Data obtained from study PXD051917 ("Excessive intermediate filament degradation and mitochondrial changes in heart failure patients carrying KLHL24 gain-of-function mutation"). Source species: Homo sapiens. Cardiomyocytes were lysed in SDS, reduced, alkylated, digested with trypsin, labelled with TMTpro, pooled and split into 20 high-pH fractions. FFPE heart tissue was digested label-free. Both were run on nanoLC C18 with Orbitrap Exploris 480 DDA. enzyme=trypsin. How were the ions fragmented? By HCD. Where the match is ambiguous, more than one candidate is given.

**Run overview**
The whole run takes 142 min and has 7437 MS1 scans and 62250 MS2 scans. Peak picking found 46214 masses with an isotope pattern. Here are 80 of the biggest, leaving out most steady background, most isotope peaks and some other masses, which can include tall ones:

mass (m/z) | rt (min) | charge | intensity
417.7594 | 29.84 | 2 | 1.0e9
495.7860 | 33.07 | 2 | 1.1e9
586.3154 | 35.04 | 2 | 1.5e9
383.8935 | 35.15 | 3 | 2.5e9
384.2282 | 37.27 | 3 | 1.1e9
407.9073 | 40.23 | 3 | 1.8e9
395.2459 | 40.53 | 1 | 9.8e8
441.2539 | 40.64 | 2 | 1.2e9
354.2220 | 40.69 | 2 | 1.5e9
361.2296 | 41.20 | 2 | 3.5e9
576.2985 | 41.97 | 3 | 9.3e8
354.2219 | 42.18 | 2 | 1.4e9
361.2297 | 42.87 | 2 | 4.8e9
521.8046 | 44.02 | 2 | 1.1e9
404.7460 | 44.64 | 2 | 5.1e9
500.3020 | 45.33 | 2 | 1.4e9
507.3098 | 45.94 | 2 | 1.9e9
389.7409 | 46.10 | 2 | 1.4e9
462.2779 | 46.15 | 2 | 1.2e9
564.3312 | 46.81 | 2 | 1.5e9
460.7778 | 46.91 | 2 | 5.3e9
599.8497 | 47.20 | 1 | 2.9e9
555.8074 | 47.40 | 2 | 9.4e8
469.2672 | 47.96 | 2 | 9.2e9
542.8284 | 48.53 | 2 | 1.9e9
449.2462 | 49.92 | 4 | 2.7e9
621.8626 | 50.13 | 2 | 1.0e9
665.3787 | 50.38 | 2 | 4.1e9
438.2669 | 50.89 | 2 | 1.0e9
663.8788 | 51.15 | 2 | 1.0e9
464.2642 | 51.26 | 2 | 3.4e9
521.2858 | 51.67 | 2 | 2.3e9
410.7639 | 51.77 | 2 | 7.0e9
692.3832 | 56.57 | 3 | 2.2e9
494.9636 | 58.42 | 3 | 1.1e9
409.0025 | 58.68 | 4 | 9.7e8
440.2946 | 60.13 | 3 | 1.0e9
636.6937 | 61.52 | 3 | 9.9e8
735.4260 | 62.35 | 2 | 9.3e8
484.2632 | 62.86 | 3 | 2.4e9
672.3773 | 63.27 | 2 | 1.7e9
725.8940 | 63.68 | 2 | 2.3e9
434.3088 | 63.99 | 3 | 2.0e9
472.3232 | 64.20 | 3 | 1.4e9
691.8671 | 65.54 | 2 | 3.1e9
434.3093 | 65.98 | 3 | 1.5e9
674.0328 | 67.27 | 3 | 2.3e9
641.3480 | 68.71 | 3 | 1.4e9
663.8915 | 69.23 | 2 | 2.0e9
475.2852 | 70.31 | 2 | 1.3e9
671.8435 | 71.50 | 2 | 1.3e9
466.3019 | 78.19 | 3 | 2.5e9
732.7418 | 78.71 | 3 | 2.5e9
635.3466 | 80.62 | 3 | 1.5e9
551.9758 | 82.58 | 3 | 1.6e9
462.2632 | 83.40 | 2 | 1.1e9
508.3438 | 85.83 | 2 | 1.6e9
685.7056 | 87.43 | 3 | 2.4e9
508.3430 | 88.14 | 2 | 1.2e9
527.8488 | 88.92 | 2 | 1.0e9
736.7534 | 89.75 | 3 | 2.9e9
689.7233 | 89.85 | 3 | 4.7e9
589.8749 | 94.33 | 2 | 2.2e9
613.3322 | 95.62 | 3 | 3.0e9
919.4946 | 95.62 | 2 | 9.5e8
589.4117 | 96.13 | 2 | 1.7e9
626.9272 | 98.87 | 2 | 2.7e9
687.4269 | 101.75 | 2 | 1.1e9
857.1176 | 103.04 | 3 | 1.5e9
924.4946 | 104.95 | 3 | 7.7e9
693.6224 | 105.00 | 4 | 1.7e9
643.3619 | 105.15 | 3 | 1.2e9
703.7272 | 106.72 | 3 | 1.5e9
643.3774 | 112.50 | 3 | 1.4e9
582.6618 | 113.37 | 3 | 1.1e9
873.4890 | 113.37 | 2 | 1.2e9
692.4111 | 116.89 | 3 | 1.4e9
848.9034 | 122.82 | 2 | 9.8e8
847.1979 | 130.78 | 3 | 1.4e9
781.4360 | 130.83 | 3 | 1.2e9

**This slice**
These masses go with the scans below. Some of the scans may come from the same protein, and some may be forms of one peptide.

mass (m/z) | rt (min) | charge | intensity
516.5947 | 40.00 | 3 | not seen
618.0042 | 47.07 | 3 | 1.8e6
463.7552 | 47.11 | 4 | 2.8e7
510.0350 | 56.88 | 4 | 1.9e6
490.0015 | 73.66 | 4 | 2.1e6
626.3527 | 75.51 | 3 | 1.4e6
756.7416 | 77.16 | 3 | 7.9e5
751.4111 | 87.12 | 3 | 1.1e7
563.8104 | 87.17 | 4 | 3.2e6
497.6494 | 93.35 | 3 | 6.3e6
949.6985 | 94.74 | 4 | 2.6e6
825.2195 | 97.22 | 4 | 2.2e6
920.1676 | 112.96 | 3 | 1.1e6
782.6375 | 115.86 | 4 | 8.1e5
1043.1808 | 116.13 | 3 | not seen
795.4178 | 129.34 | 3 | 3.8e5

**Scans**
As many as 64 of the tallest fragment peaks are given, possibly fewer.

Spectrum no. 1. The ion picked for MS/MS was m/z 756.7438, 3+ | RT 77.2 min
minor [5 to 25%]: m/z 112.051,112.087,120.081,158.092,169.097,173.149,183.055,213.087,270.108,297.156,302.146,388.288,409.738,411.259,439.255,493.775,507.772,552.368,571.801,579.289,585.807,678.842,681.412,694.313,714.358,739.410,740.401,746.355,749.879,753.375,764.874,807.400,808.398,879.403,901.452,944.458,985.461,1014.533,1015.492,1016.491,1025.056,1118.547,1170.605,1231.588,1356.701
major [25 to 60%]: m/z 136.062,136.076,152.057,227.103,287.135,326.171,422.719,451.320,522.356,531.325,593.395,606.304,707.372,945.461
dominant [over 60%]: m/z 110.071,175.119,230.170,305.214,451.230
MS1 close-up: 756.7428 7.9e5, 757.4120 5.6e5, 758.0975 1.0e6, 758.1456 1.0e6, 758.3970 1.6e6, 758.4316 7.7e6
Interpretation: (tmtpro)-ERDLGM(ox)PDGEAALAAK(tmtpro) (prob. 0.90)
Matched peaks:
- imm R-NH3, 112.087
- tag ion, 305.214
- b4 2+, 409.738
- y1, 451.320
- y2, 522.356
- y3, 593.395
- b11 2+, 746.355
- b8-CH4SO, 1170.605

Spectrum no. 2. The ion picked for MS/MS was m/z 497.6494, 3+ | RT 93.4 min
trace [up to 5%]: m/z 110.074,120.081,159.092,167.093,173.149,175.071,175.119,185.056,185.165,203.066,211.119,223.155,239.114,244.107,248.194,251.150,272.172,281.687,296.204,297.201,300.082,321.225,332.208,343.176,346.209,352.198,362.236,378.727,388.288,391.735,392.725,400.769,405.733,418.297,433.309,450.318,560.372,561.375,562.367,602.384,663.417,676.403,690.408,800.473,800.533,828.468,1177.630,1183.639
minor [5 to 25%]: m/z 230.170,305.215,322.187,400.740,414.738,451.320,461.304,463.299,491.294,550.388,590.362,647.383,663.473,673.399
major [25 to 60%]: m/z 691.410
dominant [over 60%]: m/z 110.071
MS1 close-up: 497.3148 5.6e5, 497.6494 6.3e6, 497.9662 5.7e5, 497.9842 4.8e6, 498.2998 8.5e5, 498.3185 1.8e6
Interpretation: (tmtpro)-WVTHLVK(tmtpro) (prob. 0.99)
Matched peaks:
- imm H, 110.071
- imm W, 159.092
- int TH-CO, 211.119
- int HL-CO, 223.155
- int TH, 239.114
- int HL, 251.150
- tag ion, 305.215
- int THL, 352.198
- y4 2+, 400.769
- b4-H2O 2+, 405.733
- b4 2+, 414.738
- y1-H2O, 433.309
- y1, 451.320
- a1, 463.299
- b1, 491.294
- y2, 550.388
- a2, 562.367
- b2, 590.362
- a3, 663.417
- y3, 663.473
- b3-H2O, 673.399
- b3, 691.410
- a4, 800.473
- y4, 800.533
- b4, 828.468

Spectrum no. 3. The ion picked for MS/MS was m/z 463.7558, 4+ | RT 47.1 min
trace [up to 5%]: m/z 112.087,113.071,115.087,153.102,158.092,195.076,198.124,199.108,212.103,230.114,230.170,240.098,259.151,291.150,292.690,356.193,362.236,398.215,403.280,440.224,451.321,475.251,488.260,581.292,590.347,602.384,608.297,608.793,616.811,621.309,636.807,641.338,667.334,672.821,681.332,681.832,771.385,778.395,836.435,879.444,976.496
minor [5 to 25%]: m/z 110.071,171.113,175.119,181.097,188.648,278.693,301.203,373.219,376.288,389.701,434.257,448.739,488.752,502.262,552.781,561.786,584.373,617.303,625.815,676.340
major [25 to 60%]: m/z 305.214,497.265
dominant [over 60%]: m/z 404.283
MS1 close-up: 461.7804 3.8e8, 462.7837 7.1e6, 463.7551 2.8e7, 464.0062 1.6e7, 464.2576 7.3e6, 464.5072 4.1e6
Interpretation: (tmtpro)-VPTQEPTHREPTR (prob. 0.99)
Matched peaks:
- imm H, 110.071
- imm R-NH3, 112.087
- y1-NH3, 158.092
- int PT-CO, 171.113
- y1, 175.119
- int PT-H2O, 181.097
- int PT, 199.108
- int TQ-H2O, 212.103
- int TQ, 230.114
- tag ion, 305.214
- y3-NH3, 356.193
- y3, 373.219
- a1, 376.288
- y6-NH3 2+, 389.701
- y6 2+, 398.215
- b1, 404.283
- y7-NH3 2+, 440.224
- y7 2+, 448.739
- y8-H2O 2+, 488.260
- y8-NH3 2+, 488.752
- y8 2+, 497.265
- y4, 502.262
- y9-H2O 2+, 552.781
- y9 2+, 561.786
- b3-H2O, 584.373
- b3, 602.384
- y10-H2O 2+, 616.811
- y10-NH3 2+, 617.303
- int PTHRE, 621.309
- y10 2+, 625.815
- y5-NH3, 641.338
- y11-H2O 2+, 667.334
- y11 2+, 676.340
- y6-NH3, 778.395
- y7-NH3, 879.444
- y8-NH3, 976.496

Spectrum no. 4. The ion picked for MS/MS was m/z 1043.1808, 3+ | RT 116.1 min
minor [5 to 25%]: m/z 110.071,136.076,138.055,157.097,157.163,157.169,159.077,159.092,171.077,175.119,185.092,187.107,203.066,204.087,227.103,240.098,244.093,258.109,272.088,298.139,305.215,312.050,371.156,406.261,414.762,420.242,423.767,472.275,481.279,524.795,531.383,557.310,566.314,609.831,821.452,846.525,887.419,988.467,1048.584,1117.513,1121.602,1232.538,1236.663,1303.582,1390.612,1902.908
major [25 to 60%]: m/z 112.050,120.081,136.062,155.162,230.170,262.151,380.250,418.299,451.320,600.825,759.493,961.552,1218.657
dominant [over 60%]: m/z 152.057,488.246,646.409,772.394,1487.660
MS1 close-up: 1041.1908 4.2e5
Interpretation: (tmtpro)-LLDLSDSTSVASFPSADETDGNLPESR (prob. 0.99)
Matched peaks:
- imm F, 120.081
- int PS-CO, 157.097
- int AS, 159.077
- y1, 175.119
- int PS, 185.092
- int SV, 187.107
- int SD, 203.066
- int PE, 227.103
- y2, 262.151
- tag ion, 305.215
- int PSAD, 371.156
- b1, 418.299
- y4, 488.246
- b2, 531.383
- b3, 646.409
- b4, 759.493
- y7, 772.394
- b5, 846.525
- y8, 887.419
- b6, 961.552
- y9, 988.467
- b7, 1048.584
- y10, 1117.513
- b9-H2O, 1218.657
- y11, 1232.538
- b9, 1236.663
- y12, 1303.582
- y13, 1390.612
- y14, 1487.660

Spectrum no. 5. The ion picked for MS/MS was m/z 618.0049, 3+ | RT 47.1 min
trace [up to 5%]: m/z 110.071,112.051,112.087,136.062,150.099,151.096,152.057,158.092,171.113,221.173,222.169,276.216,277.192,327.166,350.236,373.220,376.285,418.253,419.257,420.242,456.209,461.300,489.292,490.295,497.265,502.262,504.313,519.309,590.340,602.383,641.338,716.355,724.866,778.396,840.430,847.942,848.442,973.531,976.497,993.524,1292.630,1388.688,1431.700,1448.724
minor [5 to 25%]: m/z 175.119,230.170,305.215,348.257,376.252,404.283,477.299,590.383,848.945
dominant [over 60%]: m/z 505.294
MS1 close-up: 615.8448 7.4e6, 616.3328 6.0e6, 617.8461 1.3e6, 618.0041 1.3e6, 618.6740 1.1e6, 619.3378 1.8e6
The same neutral mass as scan 3, in a different charge state and at about the same time. Shared peaks include that scan's b1, b3, y1, y3, y4 and y8 2+.
Interpretation: (tmtpro)-VPTQEPTHREPTR (prob. 0.99)
Matched peaks:
- imm H, 110.071
- imm R-NH3, 112.087
- y1-NH3, 158.092
- y1, 175.119
- tag ion, 305.215
- y3, 373.220
- a1, 376.285
- b1, 404.283
- y8 2+, 497.265
- y4, 502.262
- b3, 602.383
- y5-NH3, 641.338
- y12-NH3 2+, 716.355
- y12 2+, 724.866
- y6-NH3, 778.396
- y8-NH3, 976.497
- y8, 993.524
- y12-NH3, 1431.700
- y12, 1448.724

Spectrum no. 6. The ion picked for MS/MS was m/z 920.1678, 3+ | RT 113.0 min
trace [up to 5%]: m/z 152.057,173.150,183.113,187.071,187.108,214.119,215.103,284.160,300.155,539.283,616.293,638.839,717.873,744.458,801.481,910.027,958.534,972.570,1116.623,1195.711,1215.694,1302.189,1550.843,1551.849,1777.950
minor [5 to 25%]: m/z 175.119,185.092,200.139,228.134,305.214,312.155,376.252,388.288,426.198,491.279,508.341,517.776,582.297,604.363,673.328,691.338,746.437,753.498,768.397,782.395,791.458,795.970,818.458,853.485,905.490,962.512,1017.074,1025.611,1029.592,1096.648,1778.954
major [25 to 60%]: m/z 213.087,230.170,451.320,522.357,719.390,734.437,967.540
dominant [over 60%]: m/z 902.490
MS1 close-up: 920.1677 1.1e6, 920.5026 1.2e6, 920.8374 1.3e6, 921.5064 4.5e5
Interpretation: (tmtpro)-SREELDELTGEVAGGGTPLLIAAR (prob. 0.90)
Matched peaks:
- y1, 175.119
- int VAG, 228.134
- int EVA, 300.155
- tag ion, 305.214
- b6 2+, 517.776
- b7 2+, 582.297
- b8 2+, 638.839
- b10 2+, 717.873
- y7, 753.498
- b11 2+, 782.395
- b5-NH3, 902.490
- y11, 1025.611
- y12, 1096.648
- y13, 1195.711

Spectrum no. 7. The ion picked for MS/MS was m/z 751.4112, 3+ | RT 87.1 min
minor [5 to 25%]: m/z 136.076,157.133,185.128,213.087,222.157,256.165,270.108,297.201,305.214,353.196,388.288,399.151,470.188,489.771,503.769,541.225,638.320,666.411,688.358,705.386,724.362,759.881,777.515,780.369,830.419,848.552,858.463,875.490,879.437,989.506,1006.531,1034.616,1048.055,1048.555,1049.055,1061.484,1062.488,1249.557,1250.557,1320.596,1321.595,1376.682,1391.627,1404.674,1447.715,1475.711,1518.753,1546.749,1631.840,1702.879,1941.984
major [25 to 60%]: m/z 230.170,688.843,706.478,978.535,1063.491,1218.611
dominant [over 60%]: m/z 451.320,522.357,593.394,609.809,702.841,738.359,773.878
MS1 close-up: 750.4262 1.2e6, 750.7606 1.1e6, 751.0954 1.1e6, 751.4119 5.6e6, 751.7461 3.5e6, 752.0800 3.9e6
Against scan 1, the neutral mass is about 16.00 Da lighter. Recurring here: that scan's y1, y2 and y3. Moved by the same mass, divided by the ion's charge: scan 1's b11 2+ to 738.359.
Interpretation: (tmtpro)-ERDLGMPDGEAALAAK(tmtpro) (prob. 0.98)
Matched peaks:
- int AL-CO, 157.133
- int AL, 185.128
- int PD, 213.087
- int AAL, 256.165
- int PDG, 270.108
- y3 2+, 297.201
- tag ion, 305.214
- b3 2+, 353.196
- int PDGE, 399.151
- y1, 451.320
- int PDGEA, 470.188
- b6 2+, 503.769
- y2, 522.357
- int PDGEAA, 541.225
- y3, 593.394
- b8 2+, 609.809
- b9 2+, 638.320
- b3-NH3, 688.358
- b10 2+, 702.841
- b3, 705.386
- y4, 706.478
- b11 2+, 738.359
- b12 2+, 773.878
- y5, 777.515
- b13 2+, 830.419
- y6, 848.552
- b5-NH3, 858.463
- b5, 875.490
- a6, 978.535
- b6-NH3, 989.506
- b6, 1006.531
- y8, 1034.616
- b8, 1218.611
- a10, 1376.682
- b10, 1404.674
- a11, 1447.715
- b11, 1475.711
- a12, 1518.753
- b12, 1546.749

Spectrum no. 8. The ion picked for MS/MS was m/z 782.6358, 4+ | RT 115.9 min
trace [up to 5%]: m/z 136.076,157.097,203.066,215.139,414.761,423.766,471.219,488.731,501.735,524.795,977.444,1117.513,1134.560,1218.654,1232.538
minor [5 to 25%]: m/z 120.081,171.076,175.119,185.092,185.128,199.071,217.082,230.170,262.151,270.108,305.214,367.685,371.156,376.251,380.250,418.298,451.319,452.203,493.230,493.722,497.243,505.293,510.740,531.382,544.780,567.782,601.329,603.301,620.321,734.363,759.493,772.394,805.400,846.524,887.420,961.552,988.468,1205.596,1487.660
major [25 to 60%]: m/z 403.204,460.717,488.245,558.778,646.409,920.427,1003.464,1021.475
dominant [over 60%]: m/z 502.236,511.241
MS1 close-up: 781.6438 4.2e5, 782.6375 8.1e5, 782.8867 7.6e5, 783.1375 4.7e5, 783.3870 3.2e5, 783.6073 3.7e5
Same neutral mass as scan 4, at another charge and at about the same time. Shared peaks include scan 4's y2, y4, y7, y8, y9, y10, y11 and y14.
Interpretation: (tmtpro)-LLDLSDSTSVASFPSADETDGNLPESR (prob. 0.99)
Matched peaks:
- imm F, 120.081
- y1, 175.119
- y2, 262.151
- tag ion, 305.214
- int PSAD, 371.156
- b1, 418.298
- y4-NH3, 471.219
- y4, 488.245
- b2, 531.382
- y5, 601.329
- b3, 646.409
- b4, 759.493
- y7, 772.394
- b5, 846.524
- y8, 887.420
- b6, 961.552
- y9, 988.468
- y10, 1117.513
- b9-H2O, 1218.654
- y11, 1232.538
- y14, 1487.660

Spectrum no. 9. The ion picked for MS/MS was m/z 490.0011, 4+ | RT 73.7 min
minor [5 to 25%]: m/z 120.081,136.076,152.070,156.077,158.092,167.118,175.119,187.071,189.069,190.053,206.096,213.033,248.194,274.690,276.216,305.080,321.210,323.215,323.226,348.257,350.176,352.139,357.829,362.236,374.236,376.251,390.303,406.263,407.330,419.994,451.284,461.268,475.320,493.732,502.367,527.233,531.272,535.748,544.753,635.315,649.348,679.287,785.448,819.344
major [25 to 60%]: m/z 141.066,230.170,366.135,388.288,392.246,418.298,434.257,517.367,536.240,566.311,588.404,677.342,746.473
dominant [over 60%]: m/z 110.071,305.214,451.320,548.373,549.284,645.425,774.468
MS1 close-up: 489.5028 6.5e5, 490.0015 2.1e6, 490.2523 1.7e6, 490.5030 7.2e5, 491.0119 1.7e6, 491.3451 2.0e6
Interpretation: no peptide assigned

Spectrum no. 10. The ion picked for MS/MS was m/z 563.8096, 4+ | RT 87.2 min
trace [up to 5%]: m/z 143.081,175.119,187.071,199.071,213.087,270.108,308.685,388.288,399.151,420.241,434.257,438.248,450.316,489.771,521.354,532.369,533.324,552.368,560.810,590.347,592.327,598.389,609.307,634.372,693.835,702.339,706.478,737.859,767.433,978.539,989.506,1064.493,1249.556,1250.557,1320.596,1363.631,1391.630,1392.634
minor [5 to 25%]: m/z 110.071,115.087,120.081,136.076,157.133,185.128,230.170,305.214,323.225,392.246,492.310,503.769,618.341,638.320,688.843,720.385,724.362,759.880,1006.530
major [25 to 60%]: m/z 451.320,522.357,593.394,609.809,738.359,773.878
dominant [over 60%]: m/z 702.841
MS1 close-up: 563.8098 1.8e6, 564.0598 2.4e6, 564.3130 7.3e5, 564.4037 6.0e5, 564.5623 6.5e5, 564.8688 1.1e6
The same neutral mass as scan 7, at another charge and at about the same time. Recurring here: scan 7's b9 2+, b10 2+, b11 2+, b12 2+, y1, y2, y3 and y4.
Interpretation: (tmtpro)-ERDLGMPDGEAALAAK(tmtpro) (prob. 0.99)
Matched peaks:
- int AA-CO, 115.087
- int AA, 143.081
- int AL-CO, 157.133
- int AL, 185.128
- int GE, 187.071
- int PD, 213.087
- int PDG, 270.108
- tag ion, 305.214
- int PDGE, 399.151
- b1, 434.257
- b5 2+, 438.248
- y1, 451.320
- b6 2+, 503.769
- y2, 522.357
- y3, 593.394
- b8 2+, 609.809
- b9 2+, 638.320
- b10-H2O 2+, 693.835
- b10 2+, 702.841
- y4, 706.478
- b11 2+, 738.359
- b12 2+, 773.878
- a6, 978.539
- b6-NH3, 989.506
- b6, 1006.530

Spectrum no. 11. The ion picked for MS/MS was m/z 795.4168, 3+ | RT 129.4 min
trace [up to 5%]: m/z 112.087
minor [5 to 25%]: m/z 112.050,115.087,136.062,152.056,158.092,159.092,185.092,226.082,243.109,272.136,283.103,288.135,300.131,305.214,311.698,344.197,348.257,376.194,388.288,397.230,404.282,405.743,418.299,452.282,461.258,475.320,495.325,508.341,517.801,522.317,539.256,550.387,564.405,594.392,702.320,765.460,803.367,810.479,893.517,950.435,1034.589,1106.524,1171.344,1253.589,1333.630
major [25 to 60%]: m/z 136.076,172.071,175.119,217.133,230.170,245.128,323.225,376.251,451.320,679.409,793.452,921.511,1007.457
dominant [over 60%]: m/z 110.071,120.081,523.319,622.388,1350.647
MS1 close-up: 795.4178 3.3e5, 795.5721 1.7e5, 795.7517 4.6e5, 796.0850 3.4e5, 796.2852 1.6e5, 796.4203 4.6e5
Interpretation: (tmtpro)-AFVGNQLPFVGFTYYSNR (prob. 0.99)
Matched peaks:
- imm R-NH3, 112.087
- imm F, 120.081
- imm Y, 136.076
- y1-NH3, 158.092
- int GN, 172.071
- y1, 175.119
- int PF-CO, 217.133
- int NQ, 243.109
- int PF, 245.128
- y2-NH3, 272.136
- int GNQ, 300.131
- tag ion, 305.214
- int PFV, 344.197
- a1, 348.257
- y3, 376.194
- b1, 376.251
- a2, 495.325
- b2, 523.319
- y4, 539.256
- a3, 594.392
- b3, 622.388
- b4, 679.409
- y5, 702.320
- a5, 765.460
- b5, 793.452
- y6, 803.367
- a6, 893.517
- b6, 921.511
- y7, 950.435
- y8, 1007.457
- b7, 1034.589
- y9, 1106.524
- y10, 1253.589
- y11-NH3, 1333.630
- y11, 1350.647

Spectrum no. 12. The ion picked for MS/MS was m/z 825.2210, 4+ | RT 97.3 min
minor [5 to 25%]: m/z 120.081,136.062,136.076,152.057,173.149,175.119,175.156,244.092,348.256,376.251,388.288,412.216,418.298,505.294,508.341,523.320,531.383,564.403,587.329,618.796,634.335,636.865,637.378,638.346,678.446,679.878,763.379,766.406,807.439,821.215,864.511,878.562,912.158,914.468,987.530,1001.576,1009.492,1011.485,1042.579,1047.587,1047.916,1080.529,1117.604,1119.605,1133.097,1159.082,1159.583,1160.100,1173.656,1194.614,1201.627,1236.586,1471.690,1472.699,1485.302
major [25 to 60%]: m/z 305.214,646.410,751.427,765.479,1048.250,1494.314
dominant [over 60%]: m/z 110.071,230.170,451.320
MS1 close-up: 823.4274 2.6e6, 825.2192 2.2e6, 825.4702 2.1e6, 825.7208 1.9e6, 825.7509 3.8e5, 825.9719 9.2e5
Interpretation: (tmtpro)-AEEEYK(tmtpro)LEK(tmtpro)EEEISNLK(tmtpro) (prob. 0.99)
Matched peaks:
- imm Y, 136.076
- tag ion, 305.214
- a1, 348.256
- b1, 376.251
- y1, 451.320
- b2, 505.294
- y2, 564.403
- b3, 634.335
- y3, 678.446
- b6 2+, 679.878
- b4, 763.379
- y4, 765.479
- b12 3+, 807.439
- y5, 878.562
- b15 3+, 912.158

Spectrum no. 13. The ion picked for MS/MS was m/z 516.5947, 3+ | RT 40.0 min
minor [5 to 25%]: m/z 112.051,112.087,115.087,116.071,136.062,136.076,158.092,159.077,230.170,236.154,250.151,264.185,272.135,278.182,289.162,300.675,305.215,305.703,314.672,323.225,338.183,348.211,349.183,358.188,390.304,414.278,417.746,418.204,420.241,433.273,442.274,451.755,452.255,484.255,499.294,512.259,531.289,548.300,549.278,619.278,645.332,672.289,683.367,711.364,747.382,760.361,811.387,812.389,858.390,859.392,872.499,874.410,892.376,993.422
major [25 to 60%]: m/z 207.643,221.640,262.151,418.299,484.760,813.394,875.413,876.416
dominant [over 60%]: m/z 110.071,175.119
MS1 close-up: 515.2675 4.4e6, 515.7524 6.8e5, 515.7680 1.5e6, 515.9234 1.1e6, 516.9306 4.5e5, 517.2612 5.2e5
Interpretation: (tmtpro)-LHTGSEGQGDSR (prob. 0.99)
Matched peaks:
- imm H, 110.071
- imm R-NH3, 112.087
- y1-NH3, 158.092
- y1, 175.119
- y2, 262.151
- b2 2+, 278.182
- tag ion, 305.215
- b4-H2O 2+, 348.211
- a1, 390.304
- b1, 418.299
- b7-H2O 2+, 484.760
- b8-NH3 2+, 549.278
- y6, 619.278
- y9, 892.376
- y10, 993.422

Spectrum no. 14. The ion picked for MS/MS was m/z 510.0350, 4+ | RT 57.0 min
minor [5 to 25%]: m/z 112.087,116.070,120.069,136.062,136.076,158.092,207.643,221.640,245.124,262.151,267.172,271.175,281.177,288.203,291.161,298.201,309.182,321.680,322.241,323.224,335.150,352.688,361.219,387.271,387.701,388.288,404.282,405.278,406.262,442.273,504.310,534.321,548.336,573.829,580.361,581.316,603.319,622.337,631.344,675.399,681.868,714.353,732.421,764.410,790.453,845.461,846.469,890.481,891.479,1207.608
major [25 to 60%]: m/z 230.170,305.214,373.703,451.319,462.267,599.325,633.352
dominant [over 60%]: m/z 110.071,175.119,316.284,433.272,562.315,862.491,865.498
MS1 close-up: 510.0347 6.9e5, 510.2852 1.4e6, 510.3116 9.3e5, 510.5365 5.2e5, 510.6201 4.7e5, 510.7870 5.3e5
Interpretation: (tmtpro)-QEITDK(tmtpro)DHTVSR (prob. 0.99)
Matched peaks:
- imm H, 110.071
- imm R-NH3, 112.087
- y1-NH3, 158.092
- y1, 175.119
- y2-NH3, 245.124
- y2, 262.151
- y5-H2O 2+, 291.161
- tag ion, 305.214
- y3, 361.219
- a1, 405.278
- b1, 433.272
- y4, 462.267
- a2, 534.321
- int DK(tmtpro), 548.336
- b2, 562.315
- y7 2+, 573.829
- y5-H2O, 581.316
- y5, 599.325
- y8-H2O 2+, 622.337
- y8 2+, 631.344
- b3, 675.399
- y9 2+, 681.868
- y6, 714.353
- int TDK(tmtpro)D, 764.410
- b5, 891.479

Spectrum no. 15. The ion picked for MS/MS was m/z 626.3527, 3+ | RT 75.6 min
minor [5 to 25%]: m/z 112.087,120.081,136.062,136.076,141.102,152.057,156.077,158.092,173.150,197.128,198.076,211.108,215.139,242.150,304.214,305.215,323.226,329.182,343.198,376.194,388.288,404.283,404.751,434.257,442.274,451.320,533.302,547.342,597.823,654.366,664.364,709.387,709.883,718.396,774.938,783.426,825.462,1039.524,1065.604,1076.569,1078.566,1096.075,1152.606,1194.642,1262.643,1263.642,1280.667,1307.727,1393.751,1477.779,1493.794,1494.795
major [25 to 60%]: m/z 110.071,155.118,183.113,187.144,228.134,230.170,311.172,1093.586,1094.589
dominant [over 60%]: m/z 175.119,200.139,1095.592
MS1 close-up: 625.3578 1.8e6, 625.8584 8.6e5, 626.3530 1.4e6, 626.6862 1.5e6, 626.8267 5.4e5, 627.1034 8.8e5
Interpretation: NLTLQLEQESNK(tmtpro)R (prob. 0.99)
Matched peaks:
- imm R-NH3, 112.087
- y1-NH3, 158.092
- y1, 175.119
- a2, 200.139
- b2-NH3, 211.108
- b2, 228.134
- y2 2+, 304.214
- tag ion, 305.215
- b3-H2O, 311.172
- b3, 329.182
- int TLQ, 343.198
- y4 2+, 404.751
- y6 2+, 533.302
- y7 2+, 597.823
- y8 2+, 654.366
- y9-H2O 2+, 709.387
- y9-NH3 2+, 709.883
- y9 2+, 718.396
- y10 2+, 774.938
- y11 2+, 825.462
- y6, 1065.604
- y7, 1194.642
- y8, 1307.727

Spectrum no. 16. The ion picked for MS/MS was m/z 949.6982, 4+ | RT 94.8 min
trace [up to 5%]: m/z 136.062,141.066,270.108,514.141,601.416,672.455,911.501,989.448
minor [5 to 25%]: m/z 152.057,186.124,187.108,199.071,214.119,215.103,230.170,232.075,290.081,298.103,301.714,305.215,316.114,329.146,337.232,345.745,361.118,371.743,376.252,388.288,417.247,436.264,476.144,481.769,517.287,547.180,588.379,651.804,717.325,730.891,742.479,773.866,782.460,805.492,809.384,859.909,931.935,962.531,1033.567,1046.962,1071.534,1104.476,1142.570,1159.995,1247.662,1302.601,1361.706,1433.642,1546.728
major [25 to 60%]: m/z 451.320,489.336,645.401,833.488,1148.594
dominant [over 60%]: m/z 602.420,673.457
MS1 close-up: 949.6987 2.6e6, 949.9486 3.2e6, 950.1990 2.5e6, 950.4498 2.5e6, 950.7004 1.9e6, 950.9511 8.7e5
Interpretation: (tmtpro)-ALLAC(cam)EADVNVQDDDGSTALMC(cam)AC(cam)EHGHK(tmtpro) (prob. 0.99)
Matched peaks:
- int VN-CO, 186.124
- int DV-CO, 187.108
- int VN, 214.119
- int DV, 215.103
- int AC(cam), 232.075
- int C(cam)E, 290.081
- int EAD-H2O, 298.103
- tag ion, 305.215
- int EAD, 316.114
- int DVN, 329.146
- int AC(cam)E, 361.118
- b1, 376.252
- y1, 451.320
- int C(cam)EAD, 476.144
- b2, 489.336
- y2, 588.379
- b3, 602.420
- y3, 645.401
- y8 2+, 651.804
- b4, 673.457
- y9 2+, 717.325
- y10 2+, 773.866
- y4, 782.460
- a5, 805.492
- y11 2+, 809.384
- b5, 833.488
- y12 2+, 859.909
- y5, 911.501
- y14 2+, 931.935
- b6, 962.531
- y15 2+, 989.448
- b7, 1033.567
- y16 2+, 1046.962
- y6, 1071.534
- y17 2+, 1104.476
- y7, 1142.570
- b8, 1148.594
- y18-NH3 2+, 1159.995
- b9, 1247.662
- y8, 1302.601
- b10, 1361.706
- y9, 1433.642
- y10, 1546.728

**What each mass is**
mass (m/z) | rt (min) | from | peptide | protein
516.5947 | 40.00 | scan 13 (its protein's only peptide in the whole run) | (tmtpro)-LHTGSEGQGDSR | RAP1GAP2 (rests on one peptide)
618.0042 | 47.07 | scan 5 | (tmtpro)-VPTQEPTHREPTR | KANK2
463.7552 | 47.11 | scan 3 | (tmtpro)-VPTQEPTHREPTR | KANK2
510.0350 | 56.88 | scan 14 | (tmtpro)-QEITDK(tmtpro)DHTVSR | ROCK1
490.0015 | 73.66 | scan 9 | unassigned | -
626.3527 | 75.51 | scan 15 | NLTLQLEQESNK(tmtpro)R | ROCK1
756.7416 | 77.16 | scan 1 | (tmtpro)-ERDLGM(ox)PDGEAALAAK(tmtpro) | KANK2
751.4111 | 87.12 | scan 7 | (tmtpro)-ERDLGMPDGEAALAAK(tmtpro) | KANK2
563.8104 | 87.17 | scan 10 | (tmtpro)-ERDLGMPDGEAALAAK(tmtpro) | KANK2
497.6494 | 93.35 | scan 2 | (tmtpro)-WVTHLVK(tmtpro) | ROCK1
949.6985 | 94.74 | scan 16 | (tmtpro)-ALLAC(cam)EADVNVQDDDGSTALMC(cam)AC(cam)EHGHK(tmtpro) | KANK2
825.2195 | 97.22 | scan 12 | (tmtpro)-AEEEYK(tmtpro)LEK(tmtpro)EEEISNLK(tmtpro) | ROCK1
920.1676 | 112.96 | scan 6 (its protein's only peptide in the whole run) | (tmtpro)-SREELDELTGEVAGGGTPLLIAAR | FEM1A (rests on one peptide)
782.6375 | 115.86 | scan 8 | (tmtpro)-LLDLSDSTSVASFPSADETDGNLPESR | ROCK1
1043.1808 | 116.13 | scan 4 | (tmtpro)-LLDLSDSTSVASFPSADETDGNLPESR | ROCK1
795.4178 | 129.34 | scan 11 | (tmtpro)-AFVGNQLPFVGFTYYSNR | ROCK1

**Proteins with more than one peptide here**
- Scans 1, 3, 5, 7, 10 and 16: 3 peptides of KN motif and ankyrin repeat domain-containing protein 2 (KANK2, Q63ZY3). These scans cover residues 273-288, 447-459 and 757-785 of its 851 residues.
- Scans 2, 4, 8, 11, 12, 14 and 15: 6 peptides of Rho-associated protein kinase 1 (ROCK1, Q13464). These scans cover residues 386-403, 771-783, 929-940, 969-985, 1094-1120 and 1308-1314 of its 1354 residues.